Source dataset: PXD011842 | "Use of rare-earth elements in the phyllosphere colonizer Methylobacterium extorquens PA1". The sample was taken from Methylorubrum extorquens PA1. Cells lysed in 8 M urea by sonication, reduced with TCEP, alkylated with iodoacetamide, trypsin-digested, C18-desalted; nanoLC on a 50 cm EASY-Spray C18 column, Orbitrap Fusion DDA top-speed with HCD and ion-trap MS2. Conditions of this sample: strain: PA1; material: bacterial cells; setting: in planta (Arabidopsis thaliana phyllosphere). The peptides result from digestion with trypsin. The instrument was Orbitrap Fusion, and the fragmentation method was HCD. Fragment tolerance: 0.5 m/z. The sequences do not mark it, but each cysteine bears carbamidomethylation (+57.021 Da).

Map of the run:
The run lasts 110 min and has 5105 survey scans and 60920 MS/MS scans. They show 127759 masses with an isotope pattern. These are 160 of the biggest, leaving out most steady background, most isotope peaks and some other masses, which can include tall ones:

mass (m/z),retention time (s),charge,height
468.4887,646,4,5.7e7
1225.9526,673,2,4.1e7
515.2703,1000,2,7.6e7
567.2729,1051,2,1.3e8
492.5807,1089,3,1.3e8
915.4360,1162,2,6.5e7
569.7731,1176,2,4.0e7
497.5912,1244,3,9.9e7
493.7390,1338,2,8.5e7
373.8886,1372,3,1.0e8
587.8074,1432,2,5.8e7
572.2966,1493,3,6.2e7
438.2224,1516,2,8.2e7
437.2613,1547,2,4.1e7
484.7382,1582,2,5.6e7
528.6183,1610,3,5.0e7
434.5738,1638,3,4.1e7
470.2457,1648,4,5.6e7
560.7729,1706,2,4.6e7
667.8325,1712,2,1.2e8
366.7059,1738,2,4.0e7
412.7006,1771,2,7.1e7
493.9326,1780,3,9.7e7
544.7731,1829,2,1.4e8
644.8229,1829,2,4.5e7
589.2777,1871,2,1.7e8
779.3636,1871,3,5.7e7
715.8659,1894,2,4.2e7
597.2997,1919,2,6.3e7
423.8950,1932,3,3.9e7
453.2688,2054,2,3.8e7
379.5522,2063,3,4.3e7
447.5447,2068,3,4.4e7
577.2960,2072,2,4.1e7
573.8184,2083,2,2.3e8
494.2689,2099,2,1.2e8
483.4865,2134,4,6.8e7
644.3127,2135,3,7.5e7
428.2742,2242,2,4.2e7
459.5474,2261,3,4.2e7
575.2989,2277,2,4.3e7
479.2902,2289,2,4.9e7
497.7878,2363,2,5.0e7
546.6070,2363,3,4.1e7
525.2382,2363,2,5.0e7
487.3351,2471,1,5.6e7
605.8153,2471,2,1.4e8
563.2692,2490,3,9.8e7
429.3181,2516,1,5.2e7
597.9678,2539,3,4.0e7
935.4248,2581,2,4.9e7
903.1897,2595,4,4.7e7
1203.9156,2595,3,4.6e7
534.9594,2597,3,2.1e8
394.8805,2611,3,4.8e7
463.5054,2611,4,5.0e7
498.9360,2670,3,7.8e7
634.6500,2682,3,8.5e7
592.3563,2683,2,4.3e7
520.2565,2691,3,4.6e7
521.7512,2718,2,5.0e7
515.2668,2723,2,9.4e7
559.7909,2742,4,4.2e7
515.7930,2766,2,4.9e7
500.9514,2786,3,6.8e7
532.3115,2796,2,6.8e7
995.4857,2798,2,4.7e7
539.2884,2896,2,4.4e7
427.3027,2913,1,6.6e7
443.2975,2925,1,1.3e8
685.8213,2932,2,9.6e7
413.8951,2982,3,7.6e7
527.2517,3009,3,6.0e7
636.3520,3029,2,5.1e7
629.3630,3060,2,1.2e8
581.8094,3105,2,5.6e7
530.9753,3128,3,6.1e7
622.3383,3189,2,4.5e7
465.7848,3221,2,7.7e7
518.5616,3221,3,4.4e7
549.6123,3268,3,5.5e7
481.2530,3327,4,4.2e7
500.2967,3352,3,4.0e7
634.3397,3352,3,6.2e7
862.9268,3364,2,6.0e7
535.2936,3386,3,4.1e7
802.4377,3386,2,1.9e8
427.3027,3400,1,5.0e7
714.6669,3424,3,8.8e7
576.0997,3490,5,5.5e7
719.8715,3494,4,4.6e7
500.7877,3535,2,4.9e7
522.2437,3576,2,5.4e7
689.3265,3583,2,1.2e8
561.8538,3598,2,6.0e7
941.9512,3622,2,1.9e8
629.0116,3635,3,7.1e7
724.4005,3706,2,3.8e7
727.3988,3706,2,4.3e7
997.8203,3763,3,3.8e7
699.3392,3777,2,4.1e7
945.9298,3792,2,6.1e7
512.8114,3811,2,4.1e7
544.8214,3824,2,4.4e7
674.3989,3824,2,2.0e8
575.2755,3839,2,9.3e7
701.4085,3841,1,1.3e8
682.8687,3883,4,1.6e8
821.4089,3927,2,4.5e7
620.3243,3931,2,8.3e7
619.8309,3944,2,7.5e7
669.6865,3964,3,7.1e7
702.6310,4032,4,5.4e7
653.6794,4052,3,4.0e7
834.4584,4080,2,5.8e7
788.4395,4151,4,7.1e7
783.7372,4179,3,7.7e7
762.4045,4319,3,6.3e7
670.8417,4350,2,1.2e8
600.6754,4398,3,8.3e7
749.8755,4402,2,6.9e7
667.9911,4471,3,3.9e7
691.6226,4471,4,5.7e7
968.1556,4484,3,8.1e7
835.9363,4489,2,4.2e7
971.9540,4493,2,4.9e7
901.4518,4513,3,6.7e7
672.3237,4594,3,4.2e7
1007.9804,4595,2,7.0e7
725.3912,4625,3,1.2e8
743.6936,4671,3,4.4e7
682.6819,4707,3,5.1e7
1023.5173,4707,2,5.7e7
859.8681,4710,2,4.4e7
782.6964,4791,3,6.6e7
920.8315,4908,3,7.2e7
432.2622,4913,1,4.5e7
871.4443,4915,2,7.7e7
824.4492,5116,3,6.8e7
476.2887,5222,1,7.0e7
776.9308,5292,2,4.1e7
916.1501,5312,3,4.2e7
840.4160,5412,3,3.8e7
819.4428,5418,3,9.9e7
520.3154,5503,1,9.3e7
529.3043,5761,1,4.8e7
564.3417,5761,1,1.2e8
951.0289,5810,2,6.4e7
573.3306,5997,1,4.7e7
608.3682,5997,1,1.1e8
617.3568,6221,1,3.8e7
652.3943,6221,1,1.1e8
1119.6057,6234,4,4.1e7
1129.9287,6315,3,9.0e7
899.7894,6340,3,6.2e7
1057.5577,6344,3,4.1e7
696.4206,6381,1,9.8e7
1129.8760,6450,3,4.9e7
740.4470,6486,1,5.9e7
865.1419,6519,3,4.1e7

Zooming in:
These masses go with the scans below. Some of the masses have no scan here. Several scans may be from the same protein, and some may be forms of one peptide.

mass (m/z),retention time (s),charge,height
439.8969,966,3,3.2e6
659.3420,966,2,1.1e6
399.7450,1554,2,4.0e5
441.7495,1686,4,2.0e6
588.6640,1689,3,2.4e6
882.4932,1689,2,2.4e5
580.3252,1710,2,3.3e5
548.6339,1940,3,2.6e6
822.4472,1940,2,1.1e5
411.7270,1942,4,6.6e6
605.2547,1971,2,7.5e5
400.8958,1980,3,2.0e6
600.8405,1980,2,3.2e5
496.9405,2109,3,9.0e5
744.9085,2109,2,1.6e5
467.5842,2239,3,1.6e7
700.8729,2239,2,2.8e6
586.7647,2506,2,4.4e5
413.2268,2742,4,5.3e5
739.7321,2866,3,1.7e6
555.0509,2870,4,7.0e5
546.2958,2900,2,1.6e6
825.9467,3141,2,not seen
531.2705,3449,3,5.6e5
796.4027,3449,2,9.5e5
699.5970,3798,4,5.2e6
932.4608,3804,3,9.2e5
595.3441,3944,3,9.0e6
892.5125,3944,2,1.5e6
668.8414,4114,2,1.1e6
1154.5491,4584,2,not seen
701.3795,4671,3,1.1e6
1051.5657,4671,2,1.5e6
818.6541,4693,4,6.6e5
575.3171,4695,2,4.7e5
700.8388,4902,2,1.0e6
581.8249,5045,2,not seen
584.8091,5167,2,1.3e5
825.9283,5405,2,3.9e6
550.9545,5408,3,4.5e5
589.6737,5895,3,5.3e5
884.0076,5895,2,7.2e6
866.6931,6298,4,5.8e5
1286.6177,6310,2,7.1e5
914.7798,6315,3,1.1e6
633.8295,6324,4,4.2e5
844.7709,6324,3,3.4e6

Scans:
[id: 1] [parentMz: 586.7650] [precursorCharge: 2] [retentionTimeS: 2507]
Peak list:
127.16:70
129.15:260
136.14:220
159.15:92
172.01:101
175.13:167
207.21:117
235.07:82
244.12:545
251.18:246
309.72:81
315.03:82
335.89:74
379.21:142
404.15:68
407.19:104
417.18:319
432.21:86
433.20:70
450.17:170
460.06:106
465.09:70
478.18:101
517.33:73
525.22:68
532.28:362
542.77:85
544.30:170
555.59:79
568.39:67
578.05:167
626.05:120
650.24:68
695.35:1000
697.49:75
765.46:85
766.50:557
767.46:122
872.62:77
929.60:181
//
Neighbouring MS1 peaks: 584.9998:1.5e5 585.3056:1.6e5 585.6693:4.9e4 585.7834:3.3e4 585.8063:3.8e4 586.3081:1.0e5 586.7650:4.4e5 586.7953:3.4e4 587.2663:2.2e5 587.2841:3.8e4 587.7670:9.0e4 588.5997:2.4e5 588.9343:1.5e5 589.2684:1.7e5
Matched peaks:
| m/z | ion |
|---|---|
| 129.15 | b_2 |
| 136.14 | imm(Y) |
| 175.13 | y_1 |
| 244.12 | b_3 |
| 379.21 | a_4 |
| 407.19 | b_4 |
| 417.18 | y_3 |
| 450.17 | a_5 |
| 478.18 | b_5 |
| 532.28 | y_4 |
| 578.05 | parent-H2O 2+ |
| 695.35 | y_5 |
| 766.50 | y_6 |
| 767.46 | y_6 13C |
| 929.60 | y_7 |
Candidate: AGDYAYDLER, 99%

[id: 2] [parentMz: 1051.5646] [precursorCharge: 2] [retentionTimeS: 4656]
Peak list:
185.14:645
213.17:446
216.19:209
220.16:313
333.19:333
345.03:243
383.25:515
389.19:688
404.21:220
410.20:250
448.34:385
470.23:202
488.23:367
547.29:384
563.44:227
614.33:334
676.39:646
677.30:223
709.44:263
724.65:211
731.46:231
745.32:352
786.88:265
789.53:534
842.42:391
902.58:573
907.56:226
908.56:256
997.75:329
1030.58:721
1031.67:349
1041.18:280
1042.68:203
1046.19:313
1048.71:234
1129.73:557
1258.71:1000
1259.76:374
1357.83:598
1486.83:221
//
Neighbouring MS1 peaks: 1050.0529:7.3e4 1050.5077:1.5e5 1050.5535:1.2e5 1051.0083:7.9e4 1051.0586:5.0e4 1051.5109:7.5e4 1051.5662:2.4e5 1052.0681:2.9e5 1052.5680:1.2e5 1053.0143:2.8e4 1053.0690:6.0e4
Matched peaks:
| m/z | ion |
|---|---|
| 185.14 | a_2 |
| 213.17 | b_2 |
| 333.19 | y_3 |
| 383.25 | b_4-H2O |
| 448.34 | y_4 |
| 470.23 | b_5-H2O |
| 488.23 | b_5 |
| 547.29 | y_5 |
| 676.39 | y_6 |
| 677.30 | y_6 13C |
| 745.32 | b_7 |
| 789.53 | y_7 |
| 902.58 | y_8 |
| 1030.58 | y_9 |
| 1031.67 | y_9 13C |
| 1042.68 | parent-H2O 2+ |
| 1129.73 | y_10 |
| 1258.71 | y_11 |
| 1259.76 | y_11 13C |
| 1357.83 | y_12 |
| 1486.83 | y_13 |
Candidate: IVSTSQEVEVQILEVDSVK, 99%

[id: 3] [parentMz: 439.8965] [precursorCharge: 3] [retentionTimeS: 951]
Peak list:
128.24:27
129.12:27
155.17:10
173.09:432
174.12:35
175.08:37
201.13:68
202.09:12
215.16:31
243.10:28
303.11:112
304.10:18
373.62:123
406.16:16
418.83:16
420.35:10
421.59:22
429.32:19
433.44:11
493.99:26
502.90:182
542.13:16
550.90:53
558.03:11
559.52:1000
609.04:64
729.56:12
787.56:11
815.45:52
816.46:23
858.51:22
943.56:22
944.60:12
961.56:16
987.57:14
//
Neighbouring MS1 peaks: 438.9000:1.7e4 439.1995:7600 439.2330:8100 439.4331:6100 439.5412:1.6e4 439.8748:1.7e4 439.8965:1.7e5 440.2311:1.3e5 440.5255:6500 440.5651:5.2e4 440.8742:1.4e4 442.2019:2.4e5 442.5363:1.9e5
Matched peaks:
| m/z | ion |
|---|---|
| 173.09 | a_2 |
| 175.08 | y_1 |
| 201.13 | b_2 |
| 303.11 | y_2 |
| 373.62 | y_6 2+ |
| 502.90 | y_8 2+ |
| 559.52 | y_9 2+ |
| 609.04 | y_10 2+ |
| 815.45 | b_7 |
| 816.46 | b_7 13C |
Candidate: TVLEESRAEQR, 99%

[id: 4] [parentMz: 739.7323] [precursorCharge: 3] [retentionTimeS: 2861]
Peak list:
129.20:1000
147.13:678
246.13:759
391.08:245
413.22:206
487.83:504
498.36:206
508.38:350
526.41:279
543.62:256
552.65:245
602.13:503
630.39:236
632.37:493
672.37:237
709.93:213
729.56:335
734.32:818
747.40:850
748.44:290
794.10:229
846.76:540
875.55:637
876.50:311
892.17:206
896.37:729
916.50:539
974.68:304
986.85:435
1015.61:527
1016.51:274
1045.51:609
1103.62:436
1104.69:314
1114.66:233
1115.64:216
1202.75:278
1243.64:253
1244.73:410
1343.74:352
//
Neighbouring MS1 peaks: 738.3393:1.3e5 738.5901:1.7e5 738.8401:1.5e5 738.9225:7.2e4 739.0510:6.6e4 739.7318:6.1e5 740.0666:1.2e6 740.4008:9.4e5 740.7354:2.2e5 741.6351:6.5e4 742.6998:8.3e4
Matched peaks:
| m/z | ion |
|---|---|
| 129.20 | y_1-H2O |
| 147.13 | y_1 |
| 246.13 | y_2 |
| 487.83 | y_9 2+ |
| 498.36 | a_5 |
| 508.38 | b_9 2+ or b_5-H2O |
| 526.41 | b_5 |
| 552.65 | y_10 2+ or b_15-H2O 3+ |
| 602.13 | y_11 2+ |
| 632.37 | y_6 |
| 747.40 | y_7 |
| 748.44 | y_7 13C |
| 846.76 | y_15 2+ |
| 875.55 | y_8 |
| 876.50 | y_8 13C |
| 896.37 | y_16 2+ |
| 916.50 | b_8 |
| 974.68 | y_9 |
| 986.85 | b_18 2+ |
| 1015.61 | b_9 |
| 1045.51 | y_19 2+ |
| 1103.62 | y_10 |
| 1104.69 | y_10 13C |
| 1114.66 | b_10 |
| 1202.75 | y_11 |
| 1243.64 | b_11 |
Candidate: KGQIVTCEVVEVKDSGLEVK, 99%

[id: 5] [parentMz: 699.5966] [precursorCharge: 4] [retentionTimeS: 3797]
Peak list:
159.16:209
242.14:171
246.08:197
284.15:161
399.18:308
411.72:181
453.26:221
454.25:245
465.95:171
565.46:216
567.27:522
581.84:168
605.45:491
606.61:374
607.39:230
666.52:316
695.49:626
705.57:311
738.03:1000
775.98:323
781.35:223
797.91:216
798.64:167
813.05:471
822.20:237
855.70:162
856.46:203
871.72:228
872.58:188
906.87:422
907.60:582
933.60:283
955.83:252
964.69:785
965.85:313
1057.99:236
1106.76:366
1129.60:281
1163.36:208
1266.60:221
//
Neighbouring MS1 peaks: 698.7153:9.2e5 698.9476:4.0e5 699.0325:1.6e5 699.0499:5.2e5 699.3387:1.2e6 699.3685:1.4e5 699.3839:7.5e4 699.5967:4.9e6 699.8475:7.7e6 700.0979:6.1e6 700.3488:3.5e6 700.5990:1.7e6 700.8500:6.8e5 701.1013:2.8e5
Matched peaks:
| m/z | ion |
|---|---|
| 159.16 | imm(W) |
| 246.08 | y_2 |
| 453.26 | b_4-H2O |
| 454.25 | b_4-NH3 |
| 465.95 | y_13 3+ |
| 565.46 | y_11 2+ |
| 567.27 | b_5-H2O |
| 605.45 | y_17 3+ |
| 695.49 | parent-H2O 4+ |
| 705.57 | y_19 3+ |
| 738.03 | y_20 3+ |
| 775.98 | y_21 3+ |
| 797.91 | y_15 2+ |
| 856.46 | y_23 3+ |
| 871.72 | y_16 2+ |
| 906.87 | y_17 2+ |
| 933.60 | y_9 |
| 964.69 | y_18 2+ |
| 1057.99 | y_19 2+ |
| 1129.60 | y_11 |
| 1163.36 | y_21 2+ |
| 1266.60 | y_12 |
Candidate: QTLQNPWDAFAEKHPVGSEVEGEVK, 99%

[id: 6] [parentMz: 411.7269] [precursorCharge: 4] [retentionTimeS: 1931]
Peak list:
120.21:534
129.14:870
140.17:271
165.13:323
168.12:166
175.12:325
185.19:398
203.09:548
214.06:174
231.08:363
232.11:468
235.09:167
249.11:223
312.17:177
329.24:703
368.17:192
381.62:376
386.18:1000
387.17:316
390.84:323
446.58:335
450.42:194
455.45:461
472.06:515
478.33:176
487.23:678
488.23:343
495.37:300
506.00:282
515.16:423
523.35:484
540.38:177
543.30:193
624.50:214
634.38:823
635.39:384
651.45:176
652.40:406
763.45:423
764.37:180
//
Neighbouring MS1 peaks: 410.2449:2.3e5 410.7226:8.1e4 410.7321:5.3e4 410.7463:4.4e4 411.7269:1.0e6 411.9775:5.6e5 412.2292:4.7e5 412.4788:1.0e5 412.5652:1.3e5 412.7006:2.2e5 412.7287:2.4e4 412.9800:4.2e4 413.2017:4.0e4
Matched peaks:
| m/z | ion |
|---|---|
| 120.21 | imm(F) |
| 165.13 | y_3 2+ |
| 175.12 | y_1 |
| 203.09 | a_2 |
| 231.08 | b_2 |
| 232.11 | y_2 |
| 312.17 | y_3-NH3 |
| 329.24 | y_3 |
| 386.18 | y_4 |
| 387.17 | y_4 13C |
| 446.58 | y_8 2+ |
| 487.23 | y_5 |
| 506.00 | b_9 2+ |
| 515.16 | y_14 3+ |
| 543.30 | b_5 |
| 634.38 | y_6 |
| 635.39 | y_6 13C |
| 763.45 | y_7 |
| 764.37 | y_7 13C |
Candidate: TEGRVPLKEFTGPGR, 99%

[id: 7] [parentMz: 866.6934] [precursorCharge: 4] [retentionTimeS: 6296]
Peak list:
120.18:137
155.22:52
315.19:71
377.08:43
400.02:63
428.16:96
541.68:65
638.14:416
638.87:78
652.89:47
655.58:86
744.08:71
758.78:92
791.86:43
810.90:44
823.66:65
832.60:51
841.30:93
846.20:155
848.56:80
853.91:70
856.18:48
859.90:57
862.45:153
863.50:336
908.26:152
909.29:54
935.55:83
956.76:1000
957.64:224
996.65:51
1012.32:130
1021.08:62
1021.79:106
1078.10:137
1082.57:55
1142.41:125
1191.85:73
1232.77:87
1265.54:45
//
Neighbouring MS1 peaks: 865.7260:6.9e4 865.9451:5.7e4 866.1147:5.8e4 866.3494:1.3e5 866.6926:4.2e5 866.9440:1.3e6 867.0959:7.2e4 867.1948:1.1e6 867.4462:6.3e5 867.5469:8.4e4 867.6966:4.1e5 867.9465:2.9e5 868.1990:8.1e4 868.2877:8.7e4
Matched peaks:
| m/z | ion |
|---|---|
| 120.18 | imm(F) |
| 315.19 | b_3 |
| 428.16 | b_4 |
| 638.14 | y_17 3+ |
| 758.78 | y_13 2+ |
| 853.91 | b_16 2+ |
| 862.45 | parent-H2O 4+ |
| 908.26 | y_16 2+ |
| 935.55 | b_9 |
| 956.76 | y_17 2+ |
| 996.65 | y_8 |
| 1012.32 | y_18-H2O 2+ |
| 1021.08 | y_18 2+ |
| 1082.57 | b_10 |
| 1142.41 | y_20 2+ |
| 1191.85 | y_21 2+ |
| 1232.77 | y_10 |
| 1265.54 | y_22 2+ |
Candidate: VTNITDYGAFVELEPGIEGLIHVSEMSWTKK, 90%

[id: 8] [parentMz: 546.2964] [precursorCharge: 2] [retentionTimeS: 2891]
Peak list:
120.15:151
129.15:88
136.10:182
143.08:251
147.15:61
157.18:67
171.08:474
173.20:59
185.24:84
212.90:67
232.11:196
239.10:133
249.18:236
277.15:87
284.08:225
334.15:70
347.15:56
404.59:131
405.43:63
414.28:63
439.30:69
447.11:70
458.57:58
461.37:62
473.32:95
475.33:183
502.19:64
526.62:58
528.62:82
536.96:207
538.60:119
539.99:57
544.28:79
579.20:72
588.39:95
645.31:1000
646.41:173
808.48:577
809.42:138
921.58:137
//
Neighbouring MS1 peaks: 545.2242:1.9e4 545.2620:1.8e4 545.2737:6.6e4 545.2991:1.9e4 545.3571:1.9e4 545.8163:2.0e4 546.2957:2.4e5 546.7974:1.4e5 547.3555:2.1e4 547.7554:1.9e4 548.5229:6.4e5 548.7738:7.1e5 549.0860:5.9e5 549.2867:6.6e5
Matched peaks:
| m/z | ion |
|---|---|
| 136.10 | imm(Y) |
| 143.08 | a_2 |
| 157.18 | y_1-H2O |
| 171.08 | b_2 |
| 232.11 | y_2 |
| 284.08 | b_3 |
| 347.15 | y_3 |
| 404.59 | y_7 2+ |
| 447.11 | b_4 |
| 461.37 | y_8 2+ |
| 475.33 | y_4 |
| 588.39 | y_5 |
| 645.31 | y_6 |
| 646.41 | y_6 13C |
| 808.48 | y_7 |
| 809.42 | y_7 13C |
| 921.58 | y_8 |
Candidate: VALYGLQDGR, 99%

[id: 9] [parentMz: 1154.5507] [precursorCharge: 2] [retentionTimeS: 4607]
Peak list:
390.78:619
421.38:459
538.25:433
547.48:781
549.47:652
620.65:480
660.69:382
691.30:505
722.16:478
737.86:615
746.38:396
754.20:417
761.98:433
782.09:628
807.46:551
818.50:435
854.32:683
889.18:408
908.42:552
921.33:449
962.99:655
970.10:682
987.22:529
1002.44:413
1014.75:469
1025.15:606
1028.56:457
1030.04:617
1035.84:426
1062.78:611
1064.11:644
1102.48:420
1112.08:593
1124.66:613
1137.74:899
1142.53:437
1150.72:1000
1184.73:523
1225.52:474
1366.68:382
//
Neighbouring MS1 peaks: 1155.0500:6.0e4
Matched peaks: -
Candidate: no peptide assigned

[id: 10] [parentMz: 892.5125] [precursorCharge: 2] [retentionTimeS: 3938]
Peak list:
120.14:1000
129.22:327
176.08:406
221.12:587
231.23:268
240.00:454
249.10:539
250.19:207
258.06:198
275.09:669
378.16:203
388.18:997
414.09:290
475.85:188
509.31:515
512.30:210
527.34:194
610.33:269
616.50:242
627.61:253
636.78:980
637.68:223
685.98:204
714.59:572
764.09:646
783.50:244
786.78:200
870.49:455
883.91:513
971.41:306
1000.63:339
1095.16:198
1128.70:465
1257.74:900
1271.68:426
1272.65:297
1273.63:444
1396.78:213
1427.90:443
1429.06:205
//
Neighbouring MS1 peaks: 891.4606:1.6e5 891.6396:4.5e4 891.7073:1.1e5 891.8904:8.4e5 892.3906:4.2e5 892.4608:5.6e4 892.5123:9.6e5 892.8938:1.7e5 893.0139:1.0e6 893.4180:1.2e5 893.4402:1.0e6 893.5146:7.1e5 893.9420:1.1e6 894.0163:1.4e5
Matched peaks:
| m/z | ion |
|---|---|
| 129.22 | y_1-H2O |
| 258.06 | b_3 |
| 275.09 | y_3 |
| 388.18 | y_4 |
| 414.09 | b_5 |
| 509.31 | b_6-H2O |
| 527.34 | b_6 |
| 616.50 | y_6 |
| 685.98 | y_13 2+ |
| 714.59 | y_14 2+ |
| 764.09 | y_15 2+ |
| 786.78 | y_8 |
| 883.91 | parent-H2O 2+ |
| 1000.63 | y_10 |
| 1128.70 | y_11 |
| 1257.74 | y_12 |
| 1396.78 | b_14 |
| 1427.90 | y_14 |
| 1429.06 | y_14 13C |
Candidate: GTVVGIEKDVAVIDIGAK, 99%

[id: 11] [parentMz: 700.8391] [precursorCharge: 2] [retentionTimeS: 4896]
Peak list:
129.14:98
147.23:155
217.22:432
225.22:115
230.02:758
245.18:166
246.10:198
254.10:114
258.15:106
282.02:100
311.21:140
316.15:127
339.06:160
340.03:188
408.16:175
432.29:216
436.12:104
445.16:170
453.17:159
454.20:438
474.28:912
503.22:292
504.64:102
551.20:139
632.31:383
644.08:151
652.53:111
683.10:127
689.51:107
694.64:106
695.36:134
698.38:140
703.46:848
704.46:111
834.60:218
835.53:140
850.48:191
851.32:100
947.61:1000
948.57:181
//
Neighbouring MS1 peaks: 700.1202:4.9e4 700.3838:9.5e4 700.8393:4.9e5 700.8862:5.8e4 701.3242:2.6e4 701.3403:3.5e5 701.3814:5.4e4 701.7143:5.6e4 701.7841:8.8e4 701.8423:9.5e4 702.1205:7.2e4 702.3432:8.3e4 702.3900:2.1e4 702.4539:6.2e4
Matched peaks:
| m/z | ion |
|---|---|
| 129.14 | y_1-H2O |
| 147.23 | y_1 |
| 225.22 | b_2 |
| 246.10 | y_2 |
| 254.10 | a_3 |
| 282.02 | b_3 |
| 311.21 | a_4 |
| 339.06 | b_4 |
| 432.29 | y_4 |
| 436.12 | b_5-H2O |
| 454.20 | b_5 |
| 474.28 | y_9 2+ |
| 503.22 | y_5 |
| 551.20 | b_6 |
| 632.31 | y_6 |
| 698.38 | b_7 |
| 703.46 | y_7 |
| 704.46 | y_7 13C |
| 850.48 | y_8 |
| 851.32 | y_8 13C |
| 947.61 | y_9 |
| 948.57 | y_9 13C |
Candidate: (pyro)-QLGGDPFAEAGEVK, 99%

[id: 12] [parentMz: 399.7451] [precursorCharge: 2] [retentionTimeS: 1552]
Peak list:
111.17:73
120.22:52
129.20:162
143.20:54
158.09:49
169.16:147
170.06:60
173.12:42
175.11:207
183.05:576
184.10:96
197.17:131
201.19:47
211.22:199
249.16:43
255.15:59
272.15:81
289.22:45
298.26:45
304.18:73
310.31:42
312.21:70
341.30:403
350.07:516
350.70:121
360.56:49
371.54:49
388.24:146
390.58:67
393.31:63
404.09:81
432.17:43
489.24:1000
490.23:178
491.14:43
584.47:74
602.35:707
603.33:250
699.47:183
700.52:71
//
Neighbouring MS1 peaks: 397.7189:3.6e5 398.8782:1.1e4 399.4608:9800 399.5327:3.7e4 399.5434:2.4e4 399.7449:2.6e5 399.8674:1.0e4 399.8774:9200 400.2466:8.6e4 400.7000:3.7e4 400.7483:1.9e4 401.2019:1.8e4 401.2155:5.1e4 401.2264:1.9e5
Matched peaks:
| m/z | ion |
|---|---|
| 158.09 | y_1-NH3 |
| 169.16 | a_2 |
| 175.11 | y_1 |
| 197.17 | b_2 |
| 272.15 | y_2-NH3 |
| 289.22 | y_2 |
| 310.31 | b_3 |
| 341.30 | y_6-H2O 2+ |
| 350.07 | y_6 2+ |
| 388.24 | y_3 |
| 393.31 | b_4-H2O |
| 489.24 | y_4 |
| 490.23 | y_4 13C |
| 584.47 | y_5-H2O |
| 602.35 | y_5 |
| 603.33 | y_5 13C |
| 699.47 | y_6 |
| 700.52 | y_6 13C |
Candidate: VPLTVNR, 99%

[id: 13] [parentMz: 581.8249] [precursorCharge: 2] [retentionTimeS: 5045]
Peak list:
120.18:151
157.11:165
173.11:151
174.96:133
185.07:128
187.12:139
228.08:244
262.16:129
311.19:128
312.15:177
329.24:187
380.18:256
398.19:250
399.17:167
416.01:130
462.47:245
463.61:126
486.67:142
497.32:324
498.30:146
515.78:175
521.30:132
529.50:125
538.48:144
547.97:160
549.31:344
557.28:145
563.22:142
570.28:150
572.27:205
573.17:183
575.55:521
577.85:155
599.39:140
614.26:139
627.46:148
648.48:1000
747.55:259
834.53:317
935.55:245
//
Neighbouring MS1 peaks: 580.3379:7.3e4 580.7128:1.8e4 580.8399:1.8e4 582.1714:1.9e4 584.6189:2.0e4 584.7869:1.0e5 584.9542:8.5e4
Matched peaks:
| m/z | ion |
|---|---|
| 157.11 | y_1-H2O |
| 174.96 | y_1 |
| 228.08 | b_2 |
| 262.16 | y_2 |
| 311.19 | b_3-H2O |
| 329.24 | b_3 |
| 398.19 | b_4-H2O |
| 462.47 | y_4 |
| 497.32 | b_5-H2O |
| 498.30 | b_5-H2O 13C |
| 549.31 | y_5 |
| 614.26 | b_6 |
| 648.48 | y_6 |
| 747.55 | y_7 |
| 834.53 | y_8 |
| 935.55 | y_9 |
Candidate: (carb)-ALTSVVSLSSR, 85%

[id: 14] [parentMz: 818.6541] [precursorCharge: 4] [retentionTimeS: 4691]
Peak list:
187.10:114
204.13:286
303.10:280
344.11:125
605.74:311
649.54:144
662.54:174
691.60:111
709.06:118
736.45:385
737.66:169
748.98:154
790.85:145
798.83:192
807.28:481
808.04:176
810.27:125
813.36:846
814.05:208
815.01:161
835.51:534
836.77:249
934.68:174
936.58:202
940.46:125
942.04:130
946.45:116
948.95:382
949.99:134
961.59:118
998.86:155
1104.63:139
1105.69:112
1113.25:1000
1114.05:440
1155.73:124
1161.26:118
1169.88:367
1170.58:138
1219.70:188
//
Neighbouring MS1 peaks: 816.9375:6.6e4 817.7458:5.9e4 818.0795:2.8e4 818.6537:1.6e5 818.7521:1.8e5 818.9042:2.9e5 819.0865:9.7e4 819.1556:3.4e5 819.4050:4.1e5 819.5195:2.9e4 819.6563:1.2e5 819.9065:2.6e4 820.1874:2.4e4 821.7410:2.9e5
Matched peaks:
| m/z | ion |
|---|---|
| 187.10 | y_2-NH3 |
| 204.13 | y_2 |
| 303.10 | y_3 |
| 649.54 | y_6 |
| 736.45 | y_7 |
| 813.36 | b_22 3+ |
| 835.51 | y_8 |
| 934.68 | y_9 |
| 1113.25 | b_20 2+ |
| 1169.88 | b_21 2+ |
| 1170.58 | b_11-NH3 |
Candidate: KCLESAIANAENNHDLDVDDLVVSQAFVGK, 60%

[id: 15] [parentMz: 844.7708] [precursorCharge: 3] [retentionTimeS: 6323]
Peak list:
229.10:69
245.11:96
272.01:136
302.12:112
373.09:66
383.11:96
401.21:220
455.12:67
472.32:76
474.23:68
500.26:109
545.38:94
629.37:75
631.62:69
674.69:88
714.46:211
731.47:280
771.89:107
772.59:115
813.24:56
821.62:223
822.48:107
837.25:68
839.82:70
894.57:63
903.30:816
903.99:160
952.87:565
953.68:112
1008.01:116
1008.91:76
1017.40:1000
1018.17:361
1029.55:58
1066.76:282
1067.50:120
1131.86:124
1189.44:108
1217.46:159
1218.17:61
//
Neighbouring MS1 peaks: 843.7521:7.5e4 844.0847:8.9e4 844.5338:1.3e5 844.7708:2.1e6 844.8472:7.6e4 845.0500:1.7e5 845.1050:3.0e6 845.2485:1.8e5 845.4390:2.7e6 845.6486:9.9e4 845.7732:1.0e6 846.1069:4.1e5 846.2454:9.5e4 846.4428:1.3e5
Matched peaks:
| m/z | ion |
|---|---|
| 245.11 | y_2-NH3 |
| 383.11 | b_4-H2O |
| 401.21 | b_4 |
| 472.32 | a_5 |
| 474.23 | y_4 |
| 500.26 | b_5 |
| 545.38 | y_5 |
| 629.37 | b_6 |
| 631.62 | b_11 2+ |
| 714.46 | y_13 2+ |
| 731.47 | y_7 |
| 771.89 | y_14 2+ |
| 821.62 | y_15 2+ |
| 903.30 | y_16 2+ |
| 952.87 | y_17 2+ |
| 1017.40 | y_18 2+ |
| 1029.55 | y_10 |
| 1066.76 | y_19 2+ |
| 1217.46 | y_22 2+ |
Candidate: VGDEVEVYVDRIENALGEAVISR, 99%

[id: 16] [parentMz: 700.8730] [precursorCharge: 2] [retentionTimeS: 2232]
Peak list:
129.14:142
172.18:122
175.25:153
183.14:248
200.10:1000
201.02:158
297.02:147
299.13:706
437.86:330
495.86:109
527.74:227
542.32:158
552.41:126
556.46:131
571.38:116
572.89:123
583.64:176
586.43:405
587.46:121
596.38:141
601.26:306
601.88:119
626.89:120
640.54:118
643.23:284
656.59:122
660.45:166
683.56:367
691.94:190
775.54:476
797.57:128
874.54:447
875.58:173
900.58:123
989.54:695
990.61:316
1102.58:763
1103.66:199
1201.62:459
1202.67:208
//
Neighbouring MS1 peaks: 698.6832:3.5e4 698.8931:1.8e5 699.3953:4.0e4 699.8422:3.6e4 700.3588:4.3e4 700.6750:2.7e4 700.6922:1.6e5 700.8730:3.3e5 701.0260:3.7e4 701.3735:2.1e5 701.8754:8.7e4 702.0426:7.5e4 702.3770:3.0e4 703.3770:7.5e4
Matched peaks:
| m/z | ion |
|---|---|
| 172.18 | a_2 |
| 175.25 | y_1 |
| 183.14 | b_2-NH3 |
| 200.10 | b_2 |
| 299.13 | b_3 |
| 437.86 | y_7 2+ |
| 601.26 | y_10 2+ |
| 656.59 | y_11-H2O 2+ |
| 660.45 | y_5 |
| 691.94 | parent-H2O 2+ |
| 775.54 | y_6 |
| 874.54 | y_7 |
| 875.58 | y_7 13C |
| 989.54 | y_8 |
| 990.61 | y_8 13C |
| 1102.58 | y_9 |
| 1103.66 | y_9 13C |
| 1201.62 | y_10 |
| 1202.67 | y_10 13C |
Candidate: AQVLDVDVEKER, 99%

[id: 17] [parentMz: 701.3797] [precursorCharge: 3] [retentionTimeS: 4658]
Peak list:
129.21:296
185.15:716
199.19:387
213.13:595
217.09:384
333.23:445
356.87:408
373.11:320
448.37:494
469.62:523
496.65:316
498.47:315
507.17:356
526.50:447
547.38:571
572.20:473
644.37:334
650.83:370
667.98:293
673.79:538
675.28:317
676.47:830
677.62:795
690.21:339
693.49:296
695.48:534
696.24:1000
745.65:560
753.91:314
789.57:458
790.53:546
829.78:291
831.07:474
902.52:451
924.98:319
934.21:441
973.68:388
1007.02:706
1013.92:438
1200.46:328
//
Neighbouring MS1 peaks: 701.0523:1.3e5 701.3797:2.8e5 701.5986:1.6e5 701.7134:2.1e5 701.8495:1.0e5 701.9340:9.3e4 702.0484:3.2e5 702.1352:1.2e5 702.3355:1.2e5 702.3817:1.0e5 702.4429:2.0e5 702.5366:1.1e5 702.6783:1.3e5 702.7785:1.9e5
Same neutral mass as scan 2, at another charge and at about the same time. Shared peaks include scan 2's b_2, b_7, y_3, y_4, y_5, y_6 and y_7.
Matched peaks:
| m/z | ion |
|---|---|
| 129.21 | y_1-H2O |
| 185.15 | a_2 |
| 213.13 | b_2 |
| 333.23 | y_3 |
| 448.37 | y_4 |
| 547.38 | y_5 |
| 676.47 | y_6 |
| 695.48 | parent-H2O 3+ |
| 745.65 | b_7 |
| 789.57 | y_7 |
| 973.68 | b_9 |
Candidate: IVSTSQEVEVQILEVDSVK, 99%

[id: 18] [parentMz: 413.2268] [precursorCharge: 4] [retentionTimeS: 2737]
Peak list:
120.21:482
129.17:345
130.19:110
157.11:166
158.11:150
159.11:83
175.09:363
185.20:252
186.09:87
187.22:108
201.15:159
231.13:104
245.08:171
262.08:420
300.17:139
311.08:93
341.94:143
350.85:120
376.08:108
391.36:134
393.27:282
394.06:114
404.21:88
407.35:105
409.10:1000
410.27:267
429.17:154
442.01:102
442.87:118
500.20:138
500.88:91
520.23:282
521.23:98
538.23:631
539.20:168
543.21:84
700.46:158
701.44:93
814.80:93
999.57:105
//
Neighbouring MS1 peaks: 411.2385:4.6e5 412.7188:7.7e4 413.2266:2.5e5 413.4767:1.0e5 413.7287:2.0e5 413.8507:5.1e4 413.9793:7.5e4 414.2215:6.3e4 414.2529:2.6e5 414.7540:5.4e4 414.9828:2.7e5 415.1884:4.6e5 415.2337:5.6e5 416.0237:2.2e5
Matched peaks:
| m/z | ion |
|---|---|
| 120.21 | imm(F) |
| 157.11 | y_1-H2O |
| 175.09 | y_1 |
| 245.08 | y_2-NH3 |
| 262.08 | y_2 |
| 350.85 | b_7 2+ |
| 407.35 | b_8 2+ |
| 409.10 | y_3 |
| 410.27 | y_3 13C |
| 442.87 | b_9 2+ |
| 500.20 | b_10 2+ or a_5 |
| 520.23 | y_4-H2O |
| 538.23 | y_4 |
| 539.20 | y_4 13C |
| 700.46 | b_7 |
| 701.44 | b_7 13C |
| 999.57 | b_10 |
Candidate: GKKVDTALADLEFSR, 99%

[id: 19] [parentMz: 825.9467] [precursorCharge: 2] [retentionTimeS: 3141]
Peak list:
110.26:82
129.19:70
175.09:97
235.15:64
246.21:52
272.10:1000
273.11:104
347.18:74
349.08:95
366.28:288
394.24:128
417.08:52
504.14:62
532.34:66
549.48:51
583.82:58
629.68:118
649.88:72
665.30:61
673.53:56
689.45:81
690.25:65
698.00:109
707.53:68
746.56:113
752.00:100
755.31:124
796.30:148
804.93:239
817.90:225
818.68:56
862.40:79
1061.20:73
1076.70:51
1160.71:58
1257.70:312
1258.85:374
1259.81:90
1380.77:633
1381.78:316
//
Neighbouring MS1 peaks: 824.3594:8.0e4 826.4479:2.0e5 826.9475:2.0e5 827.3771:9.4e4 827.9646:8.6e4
Matched peaks:
| m/z | ion |
|---|---|
| 110.26 | imm(H) |
| 129.19 | y_1-H2O |
| 246.21 | y_2 |
| 347.18 | y_3 |
| 366.28 | a_3 |
| 394.24 | b_3 |
| 532.34 | y_5 |
| 629.68 | y_12 2+ |
| 689.45 | b_6-H2O |
| 698.00 | y_13 2+ |
| 707.53 | b_6 |
| 746.56 | y_7 |
| 755.31 | y_14 2+ |
| 817.90 | parent-NH3 2+ |
| 1160.71 | y_11 |
| 1257.70 | y_12 |
Candidate: (carb)-VNHPSEVVTIGQTVK, 85%

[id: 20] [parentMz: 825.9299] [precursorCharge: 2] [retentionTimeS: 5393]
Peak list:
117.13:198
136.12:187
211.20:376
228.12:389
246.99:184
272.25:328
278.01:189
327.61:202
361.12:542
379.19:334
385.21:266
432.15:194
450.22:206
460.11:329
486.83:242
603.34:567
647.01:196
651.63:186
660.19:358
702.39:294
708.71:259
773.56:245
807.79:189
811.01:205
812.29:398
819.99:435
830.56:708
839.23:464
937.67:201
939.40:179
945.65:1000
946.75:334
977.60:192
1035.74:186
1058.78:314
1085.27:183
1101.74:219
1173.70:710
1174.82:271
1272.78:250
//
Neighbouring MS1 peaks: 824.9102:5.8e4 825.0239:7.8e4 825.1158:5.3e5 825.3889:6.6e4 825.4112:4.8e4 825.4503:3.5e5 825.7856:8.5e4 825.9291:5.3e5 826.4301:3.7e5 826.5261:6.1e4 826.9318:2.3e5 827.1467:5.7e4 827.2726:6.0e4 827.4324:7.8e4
Matched peaks:
| m/z | ion |
|---|---|
| 136.12 | imm(Y) |
| 272.25 | y_2 |
| 379.19 | b_4 |
| 385.21 | y_3 |
| 450.22 | a_5 |
| 603.34 | y_5 |
| 702.39 | y_6 |
| 773.56 | y_7 |
| 830.56 | y_8 |
| 945.65 | y_9 |
| 946.75 | y_9 13C |
| 1058.78 | y_10 |
| 1173.70 | y_11 |
| 1174.82 | y_11 13C |
| 1272.78 | y_12 |
Candidate: GGYTVDLDGAVAFLPR, 99%

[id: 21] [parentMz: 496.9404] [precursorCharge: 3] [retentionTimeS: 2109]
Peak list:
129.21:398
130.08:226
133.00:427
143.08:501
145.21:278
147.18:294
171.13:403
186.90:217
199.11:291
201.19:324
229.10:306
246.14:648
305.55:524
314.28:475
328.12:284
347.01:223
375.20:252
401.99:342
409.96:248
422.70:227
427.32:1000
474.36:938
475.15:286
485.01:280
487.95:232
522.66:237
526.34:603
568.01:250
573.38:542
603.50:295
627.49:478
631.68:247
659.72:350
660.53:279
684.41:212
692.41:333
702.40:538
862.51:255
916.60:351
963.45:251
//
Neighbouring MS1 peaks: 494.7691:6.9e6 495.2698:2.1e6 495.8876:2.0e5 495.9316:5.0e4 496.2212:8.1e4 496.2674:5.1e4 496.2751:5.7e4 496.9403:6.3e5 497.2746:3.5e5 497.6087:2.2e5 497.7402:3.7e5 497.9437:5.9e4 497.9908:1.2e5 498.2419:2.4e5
Against scan 4, this peptide measures about 728.38 Da lighter. The peaks in common include scan 4's b_5, b_8, y_1 and y_2. Moved by the same mass: that scan's y_10 to 375.20 (y_3 here), y_11 to 474.36 (y_4 here).
Matched peaks:
| m/z | ion |
|---|---|
| 129.21 | y_1-H2O |
| 147.18 | y_1 |
| 246.14 | y_2 |
| 314.28 | b_3 or b_6 2+ |
| 375.20 | y_3 |
| 427.32 | b_4 |
| 474.36 | y_4 |
| 526.34 | b_5 |
| 573.38 | y_5 |
| 627.49 | b_6 |
| 684.41 | y_6-H2O |
| 702.40 | y_6 |
| 862.51 | y_7 |
| 916.60 | b_8 |
| 963.45 | y_8 |
Candidate: KGQIVTCEVVEVK, 99%

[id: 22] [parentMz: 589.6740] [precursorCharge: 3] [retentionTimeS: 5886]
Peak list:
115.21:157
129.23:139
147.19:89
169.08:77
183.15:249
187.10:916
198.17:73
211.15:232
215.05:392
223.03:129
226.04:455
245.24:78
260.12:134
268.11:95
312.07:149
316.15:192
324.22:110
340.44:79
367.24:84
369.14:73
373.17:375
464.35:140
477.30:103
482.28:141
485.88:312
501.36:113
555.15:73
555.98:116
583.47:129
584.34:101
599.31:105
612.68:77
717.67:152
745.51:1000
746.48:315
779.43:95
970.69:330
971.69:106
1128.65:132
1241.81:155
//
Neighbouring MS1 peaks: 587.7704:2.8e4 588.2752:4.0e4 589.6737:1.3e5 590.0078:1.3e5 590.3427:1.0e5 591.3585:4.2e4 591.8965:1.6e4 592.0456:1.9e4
Matched peaks:
| m/z | ion |
|---|---|
| 129.23 | y_1-H2O |
| 147.19 | y_1 |
| 187.10 | a_2 |
| 215.05 | b_2 |
| 260.12 | y_2 |
| 316.15 | b_3 |
| 373.17 | y_3 |
| 485.88 | y_8 2+ |
| 501.36 | y_4 |
| 555.98 | y_10-H2O 2+ |
| 717.67 | y_13-H2O 2+ |
| 745.51 | y_6 |
| 746.48 | y_6 13C |
| 779.43 | b_8-H2O |
| 970.69 | y_8 |
| 971.69 | y_8 13C |
| 1128.65 | y_10 |
| 1241.81 | y_11 |
Candidate: DVTPLLGTPQPFQILK, 99%

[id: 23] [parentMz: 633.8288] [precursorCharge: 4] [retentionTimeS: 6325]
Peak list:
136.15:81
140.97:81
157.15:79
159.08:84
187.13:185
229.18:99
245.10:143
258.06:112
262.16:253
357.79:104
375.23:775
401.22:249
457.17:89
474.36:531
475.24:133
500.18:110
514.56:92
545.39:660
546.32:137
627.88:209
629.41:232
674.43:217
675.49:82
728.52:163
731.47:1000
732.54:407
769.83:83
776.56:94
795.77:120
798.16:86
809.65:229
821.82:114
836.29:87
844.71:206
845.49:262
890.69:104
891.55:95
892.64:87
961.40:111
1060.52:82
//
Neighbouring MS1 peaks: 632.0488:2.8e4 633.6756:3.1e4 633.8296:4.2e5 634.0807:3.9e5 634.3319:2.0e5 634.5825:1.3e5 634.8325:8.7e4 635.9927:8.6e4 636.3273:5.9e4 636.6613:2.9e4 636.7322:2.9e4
Same neutral mass as scan 15, at another charge and at about the same time. Recurring here: that scan's b_4, b_5, y_4, y_5, y_7 and y_15 2+.
Matched peaks:
| m/z | ion |
|---|---|
| 136.15 | imm(Y) |
| 157.15 | b_2 |
| 262.16 | y_2 |
| 375.23 | y_3 |
| 401.22 | b_4 |
| 474.36 | y_4 |
| 475.24 | y_4 13C |
| 500.18 | b_5 |
| 545.39 | y_5 |
| 546.32 | y_5 13C |
| 674.43 | y_6 |
| 675.49 | y_6 13C |
| 728.52 | b_7 |
| 731.47 | y_7 |
| 732.54 | y_7 13C |
| 809.65 | b_14 2+ |
| 821.82 | y_15 2+ |
Candidate: VGDEVEVYVDRIENALGEAVISR, 99%

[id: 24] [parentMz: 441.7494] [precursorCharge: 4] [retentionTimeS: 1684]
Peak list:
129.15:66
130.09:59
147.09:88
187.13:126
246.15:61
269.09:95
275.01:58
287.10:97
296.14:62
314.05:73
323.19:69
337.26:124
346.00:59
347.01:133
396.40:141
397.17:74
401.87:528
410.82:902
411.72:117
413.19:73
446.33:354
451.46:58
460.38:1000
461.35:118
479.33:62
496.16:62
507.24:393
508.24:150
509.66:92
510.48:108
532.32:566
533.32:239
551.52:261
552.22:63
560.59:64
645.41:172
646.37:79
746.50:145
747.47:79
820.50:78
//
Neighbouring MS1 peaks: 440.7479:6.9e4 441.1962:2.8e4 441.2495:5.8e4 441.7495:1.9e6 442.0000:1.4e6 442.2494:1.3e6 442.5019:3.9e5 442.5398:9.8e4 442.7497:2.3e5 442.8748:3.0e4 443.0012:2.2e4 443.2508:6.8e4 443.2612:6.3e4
Against scan 19, this peptide measures about 113.09 Da heavier. The peaks in common include scan 19's y_2, y_5 and y_7. Shifted by that mass: that scan's b_6 to 820.50 (b_7 here).
Matched peaks:
| m/z | ion |
|---|---|
| 147.09 | y_1 |
| 246.15 | y_2 |
| 323.19 | y_6 2+ |
| 410.82 | b_7 2+ |
| 460.38 | b_8 2+ |
| 479.33 | a_4 |
| 507.24 | b_4 or b_14 3+ |
| 509.66 | b_9 2+ |
| 532.32 | y_5 |
| 533.32 | y_5 13C |
| 551.52 | b_10-H2O 2+ |
| 560.59 | b_10 2+ |
| 645.41 | y_6 |
| 646.37 | y_6 13C |
| 746.50 | y_7 |
| 747.47 | y_7 13C |
| 820.50 | b_7 |
Candidate: RVNHPSEVVTIGQTVK, 99%

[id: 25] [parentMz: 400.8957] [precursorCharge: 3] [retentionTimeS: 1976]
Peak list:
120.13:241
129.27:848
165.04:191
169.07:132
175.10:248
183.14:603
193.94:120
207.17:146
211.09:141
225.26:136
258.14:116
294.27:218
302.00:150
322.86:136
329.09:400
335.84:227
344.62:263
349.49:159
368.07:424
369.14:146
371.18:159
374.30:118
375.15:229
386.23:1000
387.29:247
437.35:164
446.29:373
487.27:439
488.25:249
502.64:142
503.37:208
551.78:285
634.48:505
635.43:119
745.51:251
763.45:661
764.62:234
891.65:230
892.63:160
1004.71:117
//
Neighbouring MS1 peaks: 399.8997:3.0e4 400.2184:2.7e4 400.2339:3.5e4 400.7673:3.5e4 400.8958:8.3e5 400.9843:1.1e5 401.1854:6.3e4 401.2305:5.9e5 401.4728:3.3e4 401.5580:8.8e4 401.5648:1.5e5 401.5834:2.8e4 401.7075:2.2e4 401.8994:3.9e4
Compared with scan 6, the neutral mass is about 443.21 Da lighter. The peaks in common include scan 6's y_1, y_3, y_3 2+, y_4, y_5, y_6, y_7 and y_8 2+.
Matched peaks:
| m/z | ion |
|---|---|
| 120.13 | imm(F) |
| 165.04 | y_3 2+ |
| 169.07 | a_2 |
| 175.10 | y_1 |
| 193.94 | y_4 2+ |
| 329.09 | y_3 |
| 335.84 | y_9 3+ |
| 368.07 | y_10 3+ or y_4-H2O |
| 386.23 | y_4 |
| 387.29 | y_4 13C |
| 446.29 | y_8 2+ |
| 487.27 | y_5 |
| 502.64 | y_9 2+ |
| 551.78 | y_10 2+ |
| 634.48 | y_6 |
| 635.43 | y_6 13C |
| 763.45 | y_7 |
| 764.62 | y_7 13C |
| 891.65 | y_8 |
| 892.63 | y_8 13C |
| 1004.71 | y_9 |
Candidate: VPLKEFTGPGR, 99%

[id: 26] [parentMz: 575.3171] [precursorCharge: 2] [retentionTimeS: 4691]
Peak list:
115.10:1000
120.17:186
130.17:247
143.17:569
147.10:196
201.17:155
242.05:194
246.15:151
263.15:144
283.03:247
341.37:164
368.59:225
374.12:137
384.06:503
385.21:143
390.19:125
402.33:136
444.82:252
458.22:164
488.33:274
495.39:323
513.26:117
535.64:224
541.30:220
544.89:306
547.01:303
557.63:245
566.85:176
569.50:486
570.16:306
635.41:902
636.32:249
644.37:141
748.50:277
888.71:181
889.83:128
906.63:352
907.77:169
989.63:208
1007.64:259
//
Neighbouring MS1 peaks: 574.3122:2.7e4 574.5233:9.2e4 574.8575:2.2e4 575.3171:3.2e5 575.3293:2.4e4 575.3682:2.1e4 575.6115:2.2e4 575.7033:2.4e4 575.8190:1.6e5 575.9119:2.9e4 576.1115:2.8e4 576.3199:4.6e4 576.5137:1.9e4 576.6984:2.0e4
Matched peaks:
| m/z | ion |
|---|---|
| 115.10 | a_1 |
| 120.17 | imm(F) |
| 130.17 | y_1-NH3 |
| 143.17 | b_1 |
| 147.10 | y_1 |
| 246.15 | y_2 |
| 402.33 | b_4 |
| 444.82 | y_8-H2O 2+ |
| 488.33 | y_4 |
| 635.41 | y_5 |
| 636.32 | y_5 13C |
| 644.37 | b_6-H2O |
| 748.50 | y_6 |
| 906.63 | y_8 |
| 907.77 | y_8 13C |
| 989.63 | y_9-H2O |
| 1007.64 | y_9 |
Candidate: (carb)-VTGTIFNQVK, 90%

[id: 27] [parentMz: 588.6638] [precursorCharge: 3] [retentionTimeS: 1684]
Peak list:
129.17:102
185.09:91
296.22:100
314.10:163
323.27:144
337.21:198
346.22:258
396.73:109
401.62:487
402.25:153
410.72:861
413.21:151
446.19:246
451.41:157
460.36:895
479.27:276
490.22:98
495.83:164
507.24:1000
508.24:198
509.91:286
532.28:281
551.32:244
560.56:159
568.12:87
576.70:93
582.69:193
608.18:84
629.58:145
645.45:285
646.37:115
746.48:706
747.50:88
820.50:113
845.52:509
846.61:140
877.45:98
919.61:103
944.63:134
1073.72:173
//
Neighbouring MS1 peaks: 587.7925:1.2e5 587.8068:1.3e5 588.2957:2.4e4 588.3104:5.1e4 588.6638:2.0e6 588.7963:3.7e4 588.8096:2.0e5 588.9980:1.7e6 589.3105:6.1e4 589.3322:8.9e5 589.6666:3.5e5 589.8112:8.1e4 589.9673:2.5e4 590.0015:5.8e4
Same neutral mass as scan 24, at another charge and at about the same time. Shared peaks include scan 24's b_7 2+, b_8 2+, b_9 2+, b_10 2+, y_5, y_6, y_6 2+ and y_7.
Matched peaks:
| m/z | ion |
|---|---|
| 129.17 | a_1 or y_1-H2O |
| 323.27 | y_6 2+ |
| 346.22 | b_6 2+ |
| 410.72 | b_7 2+ |
| 451.41 | b_8-H2O 2+ |
| 460.36 | b_8 2+ |
| 479.27 | a_4 |
| 490.22 | b_4-NH3 |
| 507.24 | b_4 or b_14 3+ |
| 509.91 | b_9 2+ |
| 532.28 | y_5 |
| 551.32 | b_10-H2O 2+ |
| 560.56 | b_10 2+ |
| 582.69 | parent-H2O 3+ |
| 629.58 | y_12 2+ |
| 645.45 | y_6 |
| 646.37 | y_6 13C |
| 746.48 | y_7 |
| 747.50 | y_7 13C |
| 820.50 | b_7 |
| 845.52 | y_8 |
| 846.61 | y_8 13C |
| 919.61 | b_8 |
| 944.63 | y_9 |
| 1073.72 | y_10 |
Candidate: RVNHPSEVVTIGQTVK, 90%

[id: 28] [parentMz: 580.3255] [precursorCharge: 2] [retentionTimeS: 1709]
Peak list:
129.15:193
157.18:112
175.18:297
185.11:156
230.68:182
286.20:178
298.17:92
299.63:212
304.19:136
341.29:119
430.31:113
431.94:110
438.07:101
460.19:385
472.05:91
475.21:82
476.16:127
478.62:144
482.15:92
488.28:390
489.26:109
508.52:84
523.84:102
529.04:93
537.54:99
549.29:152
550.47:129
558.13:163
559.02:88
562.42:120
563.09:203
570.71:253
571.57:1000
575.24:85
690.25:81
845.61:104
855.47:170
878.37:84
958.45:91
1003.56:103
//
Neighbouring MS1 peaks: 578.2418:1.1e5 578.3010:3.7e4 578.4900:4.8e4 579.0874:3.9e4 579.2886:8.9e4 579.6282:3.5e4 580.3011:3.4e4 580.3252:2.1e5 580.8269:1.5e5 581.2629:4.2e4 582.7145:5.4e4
Matched peaks:
| m/z | ion |
|---|---|
| 157.18 | a_2 or y_1-H2O |
| 175.18 | y_1 |
| 185.11 | b_2 |
| 286.20 | y_2-H2O |
| 298.17 | b_3 |
| 304.19 | y_2 |
| 431.94 | y_7 2+ |
| 460.19 | y_3 |
| 488.28 | y_8 2+ |
| 523.84 | y_9 2+ |
| 571.57 | parent-H2O 2+ |
| 575.24 | y_4 |
| 958.45 | y_8-NH3 |
Candidate: LALTSVDRER, 98%

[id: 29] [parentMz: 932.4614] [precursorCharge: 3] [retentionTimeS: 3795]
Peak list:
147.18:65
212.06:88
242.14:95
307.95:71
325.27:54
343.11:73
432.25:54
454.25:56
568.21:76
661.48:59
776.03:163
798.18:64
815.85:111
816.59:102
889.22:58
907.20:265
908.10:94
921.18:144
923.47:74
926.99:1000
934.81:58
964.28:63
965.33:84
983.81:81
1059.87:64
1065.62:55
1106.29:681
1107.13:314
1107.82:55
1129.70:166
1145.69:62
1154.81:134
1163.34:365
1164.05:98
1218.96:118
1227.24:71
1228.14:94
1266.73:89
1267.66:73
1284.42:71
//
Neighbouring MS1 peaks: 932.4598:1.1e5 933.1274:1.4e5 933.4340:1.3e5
Same neutral mass as scan 5, at another charge and at about the same time. Recurring here: that scan's y_11, y_12, y_15 2+, y_17 2+, y_21 2+ and y_21 3+.
Matched peaks:
| m/z | ion |
|---|---|
| 147.18 | y_1 |
| 212.06 | b_2-H2O |
| 325.27 | b_3-H2O |
| 343.11 | b_3 |
| 432.25 | y_4 |
| 454.25 | b_4-NH3 |
| 776.03 | y_21 3+ |
| 798.18 | y_15 2+ |
| 907.20 | y_17 2+ |
| 1106.29 | y_20 2+ |
| 1129.70 | y_11 |
| 1163.34 | y_21 2+ |
| 1227.24 | y_22 2+ |
| 1266.73 | y_12 |
| 1267.66 | y_12 13C |
Candidate: QTLQNPWDAFAEKHPVGSEVEGEVK, 90%

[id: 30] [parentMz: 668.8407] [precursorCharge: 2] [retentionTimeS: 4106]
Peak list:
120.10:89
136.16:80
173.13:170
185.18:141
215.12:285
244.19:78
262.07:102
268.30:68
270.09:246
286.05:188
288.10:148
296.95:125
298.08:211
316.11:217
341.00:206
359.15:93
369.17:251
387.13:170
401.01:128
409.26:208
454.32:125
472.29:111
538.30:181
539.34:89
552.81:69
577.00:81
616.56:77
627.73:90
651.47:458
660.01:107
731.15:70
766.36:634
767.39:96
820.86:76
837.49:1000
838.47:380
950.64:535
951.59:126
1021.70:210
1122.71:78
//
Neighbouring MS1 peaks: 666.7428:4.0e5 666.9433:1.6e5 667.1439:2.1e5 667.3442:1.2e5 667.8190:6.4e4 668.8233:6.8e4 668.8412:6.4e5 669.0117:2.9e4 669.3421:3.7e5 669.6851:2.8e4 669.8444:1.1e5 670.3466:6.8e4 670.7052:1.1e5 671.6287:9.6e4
Against scan 18, the neutral mass is about 313.21 Da lighter. The peaks in common include that scan's y_2, y_3 and y_4. Shifted by that mass: that scan's b_7 to 387.13 (b_4 here).
Matched peaks:
| m/z | ion |
|---|---|
| 120.10 | imm(F) |
| 215.12 | b_2 |
| 244.19 | y_2-H2O |
| 262.07 | y_2 |
| 288.10 | a_3 |
| 298.08 | b_3-H2O |
| 316.11 | b_3 |
| 359.15 | a_4 |
| 369.17 | b_4-H2O |
| 387.13 | b_4 |
| 409.26 | y_3 |
| 472.29 | a_5 |
| 538.30 | y_4 |
| 552.81 | y_10-H2O 2+ |
| 651.47 | y_5 |
| 660.01 | parent-H2O 2+ |
| 766.36 | y_6 |
| 767.39 | y_6 13C |
| 837.49 | y_7 |
| 838.47 | y_7 13C |
| 950.64 | y_8 |
| 951.59 | y_8 13C |
| 1021.70 | y_9 |
| 1122.71 | y_10 |
Candidate: VDTALADLEFSR, 99%

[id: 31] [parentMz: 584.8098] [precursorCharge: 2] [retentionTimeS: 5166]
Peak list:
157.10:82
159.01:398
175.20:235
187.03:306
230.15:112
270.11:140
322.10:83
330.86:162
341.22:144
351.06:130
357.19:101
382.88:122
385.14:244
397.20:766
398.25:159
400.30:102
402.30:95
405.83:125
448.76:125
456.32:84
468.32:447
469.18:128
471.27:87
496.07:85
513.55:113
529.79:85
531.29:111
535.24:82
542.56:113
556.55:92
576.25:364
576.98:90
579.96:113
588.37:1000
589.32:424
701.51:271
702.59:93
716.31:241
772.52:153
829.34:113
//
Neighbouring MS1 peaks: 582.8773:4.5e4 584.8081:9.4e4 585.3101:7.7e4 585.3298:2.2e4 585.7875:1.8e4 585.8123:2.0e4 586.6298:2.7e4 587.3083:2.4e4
Matched peaks:
| m/z | ion |
|---|---|
| 159.01 | imm(W) |
| 175.20 | y_1 |
| 397.20 | b_3 |
| 398.25 | b_3 13C |
| 402.30 | y_4 |
| 468.32 | b_4 |
| 469.18 | b_4 13C |
| 531.29 | y_5 |
| 576.25 | parent-H2O 2+ |
| 588.37 | y_6 |
| 589.32 | y_6 13C |
| 701.51 | y_7 |
| 702.59 | y_7 13C |
| 772.52 | y_8 |
Candidate: (pyro)-QVWALGEAGVR, 99%

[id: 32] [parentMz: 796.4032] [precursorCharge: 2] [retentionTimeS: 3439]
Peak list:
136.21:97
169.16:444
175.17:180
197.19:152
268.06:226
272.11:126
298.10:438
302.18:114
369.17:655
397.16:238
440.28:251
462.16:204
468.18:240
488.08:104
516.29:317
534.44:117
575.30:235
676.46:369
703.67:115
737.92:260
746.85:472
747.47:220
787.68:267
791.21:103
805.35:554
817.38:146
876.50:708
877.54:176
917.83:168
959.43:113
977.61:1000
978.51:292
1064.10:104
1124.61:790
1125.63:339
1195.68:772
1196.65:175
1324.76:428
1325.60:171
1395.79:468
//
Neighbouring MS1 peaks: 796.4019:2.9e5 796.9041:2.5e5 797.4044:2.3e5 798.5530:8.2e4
Matched peaks:
| m/z | ion |
|---|---|
| 169.16 | a_2 |
| 175.17 | y_1 |
| 197.19 | b_2 |
| 268.06 | b_3 |
| 369.17 | a_4 |
| 397.16 | b_4 |
| 440.28 | a_5 |
| 462.16 | y_4 |
| 468.18 | b_5 |
| 575.30 | y_5 |
| 676.46 | y_6 |
| 737.92 | y_14-H2O 2+ |
| 746.85 | y_14 2+ |
| 787.68 | parent-H2O 2+ |
| 805.35 | y_7 |
| 876.50 | y_8 |
| 877.54 | y_8 13C |
| 959.43 | y_9-H2O |
| 977.61 | y_9 |
| 978.51 | y_9 13C |
| 1124.61 | y_10 |
| 1125.63 | y_10 13C |
| 1195.68 | y_11 |
| 1196.65 | y_11 13C |
| 1324.76 | y_12 |
| 1325.60 | y_12 13C |
| 1395.79 | y_13 |
Candidate: VPAEAFTAETLGTER, 99%

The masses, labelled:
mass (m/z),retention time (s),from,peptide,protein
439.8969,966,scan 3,TVLEESRAEQR,rpsA
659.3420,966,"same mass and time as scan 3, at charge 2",TVLEESRAEQR,rpsA
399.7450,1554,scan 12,VPLTVNR,Serine protease (A0AAX3WDS5)
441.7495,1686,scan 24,RVNHPSEVVTIGQTVK,rpsA
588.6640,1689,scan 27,RVNHPSEVVTIGQTVK,rpsA
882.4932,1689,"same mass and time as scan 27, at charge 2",RVNHPSEVVTIGQTVK,rpsA
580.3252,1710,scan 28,LALTSVDRER,Serine protease (A0AAX3WDS5)
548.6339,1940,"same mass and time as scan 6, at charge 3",TEGRVPLKEFTGPGR,rpsA
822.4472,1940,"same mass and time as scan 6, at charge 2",TEGRVPLKEFTGPGR,rpsA
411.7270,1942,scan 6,TEGRVPLKEFTGPGR,rpsA
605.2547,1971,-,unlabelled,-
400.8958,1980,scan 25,VPLKEFTGPGR,rpsA
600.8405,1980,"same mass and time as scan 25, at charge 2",VPLKEFTGPGR,rpsA
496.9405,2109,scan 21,KGQIVTCEVVEVK,rpsA
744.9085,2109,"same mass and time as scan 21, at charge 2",KGQIVTCEVVEVK,rpsA
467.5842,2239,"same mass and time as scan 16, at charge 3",AQVLDVDVEKER,rpsA
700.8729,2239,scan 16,AQVLDVDVEKER,rpsA
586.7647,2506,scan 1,AGDYAYDLER,Serine protease (A0AAX3WDS5)
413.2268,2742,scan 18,GKKVDTALADLEFSR,rplV
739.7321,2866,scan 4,KGQIVTCEVVEVKDSGLEVK,rpsA
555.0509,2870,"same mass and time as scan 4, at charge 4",KGQIVTCEVVEVKDSGLEVK,rpsA
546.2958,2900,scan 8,VALYGLQDGR,Cell envelope protein SmpA (A0A1S1P753)
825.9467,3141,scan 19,(carb)-VNHPSEVVTIGQTVK,rpsA
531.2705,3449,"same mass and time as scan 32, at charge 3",VPAEAFTAETLGTER,Serine protease (A0AAX3WDS5)
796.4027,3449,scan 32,VPAEAFTAETLGTER,Serine protease (A0AAX3WDS5)
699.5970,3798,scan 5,QTLQNPWDAFAEKHPVGSEVEGEVK,rpsA
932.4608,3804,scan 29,QTLQNPWDAFAEKHPVGSEVEGEVK,rpsA
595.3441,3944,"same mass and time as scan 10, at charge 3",GTVVGIEKDVAVIDIGAK,rpsA
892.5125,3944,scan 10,GTVVGIEKDVAVIDIGAK,rpsA
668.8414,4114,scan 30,VDTALADLEFSR,rplV
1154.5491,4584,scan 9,unlabelled,-
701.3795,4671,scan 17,IVSTSQEVEVQILEVDSVK,rpsA
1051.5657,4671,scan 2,IVSTSQEVEVQILEVDSVK,rpsA
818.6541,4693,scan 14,KCLESAIANAENNHDLDVDDLVVSQAFVGK (uncertain),"rplV, if the peptide is right"
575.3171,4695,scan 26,(carb)-VTGTIFNQVK,rpsA
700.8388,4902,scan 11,(pyro)-QLGGDPFAEAGEVK,rpsA
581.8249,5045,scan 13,(carb)-ALTSVVSLSSR,Serine protease (A0AAX3WDS5)
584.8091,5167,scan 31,(pyro)-QVWALGEAGVR,Serine protease (A0AAX3WDS5)
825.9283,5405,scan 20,GGYTVDLDGAVAFLPR,rpsA
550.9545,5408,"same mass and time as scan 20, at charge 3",GGYTVDLDGAVAFLPR,rpsA
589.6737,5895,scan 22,DVTPLLGTPQPFQILK,rpsA
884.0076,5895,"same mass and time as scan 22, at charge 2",DVTPLLGTPQPFQILK,rpsA
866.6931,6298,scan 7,VTNITDYGAFVELEPGIEGLIHVSEMSWTKK,rpsA
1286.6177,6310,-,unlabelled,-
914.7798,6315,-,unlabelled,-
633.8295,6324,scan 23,VGDEVEVYVDRIENALGEAVISR,rpsA
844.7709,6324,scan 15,VGDEVEVYVDRIENALGEAVISR,rpsA

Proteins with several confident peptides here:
- Scans 1, 12, 13, 28, 31 and 32: 6 peptides of Serine protease (KEC54_21925, A0AAX3WDS5, Methylorubrum extorquens). These scans cover residues 17-52, 283-300 and 307-316 of its 324 residues.
- Scans 2, 3, 4, 5, 6, 7, 10, 11, 15, 16, 17, 19, 20, 21, 22, 23, 24, 25, 26, 27 and 29: 17 peptides of 30S ribosomal protein S1 (rpsA, A0A1S1P200, Methylorubrum extorquens). These scans cover residues 36-68, 74-96, 118-143, 153-168, 182-192, 237-252, 294-324, 331-349, 358-382, 427-438 and 445-478 of its 570 residues.
- Scans 18 and 30: 2 peptides of Large ribosomal subunit protein uL22 (rplV, A9W4Q6, Methylorubrum extorquens). These scans cover residues 38-52 of its 127 residues. Scan 14 may belong here too.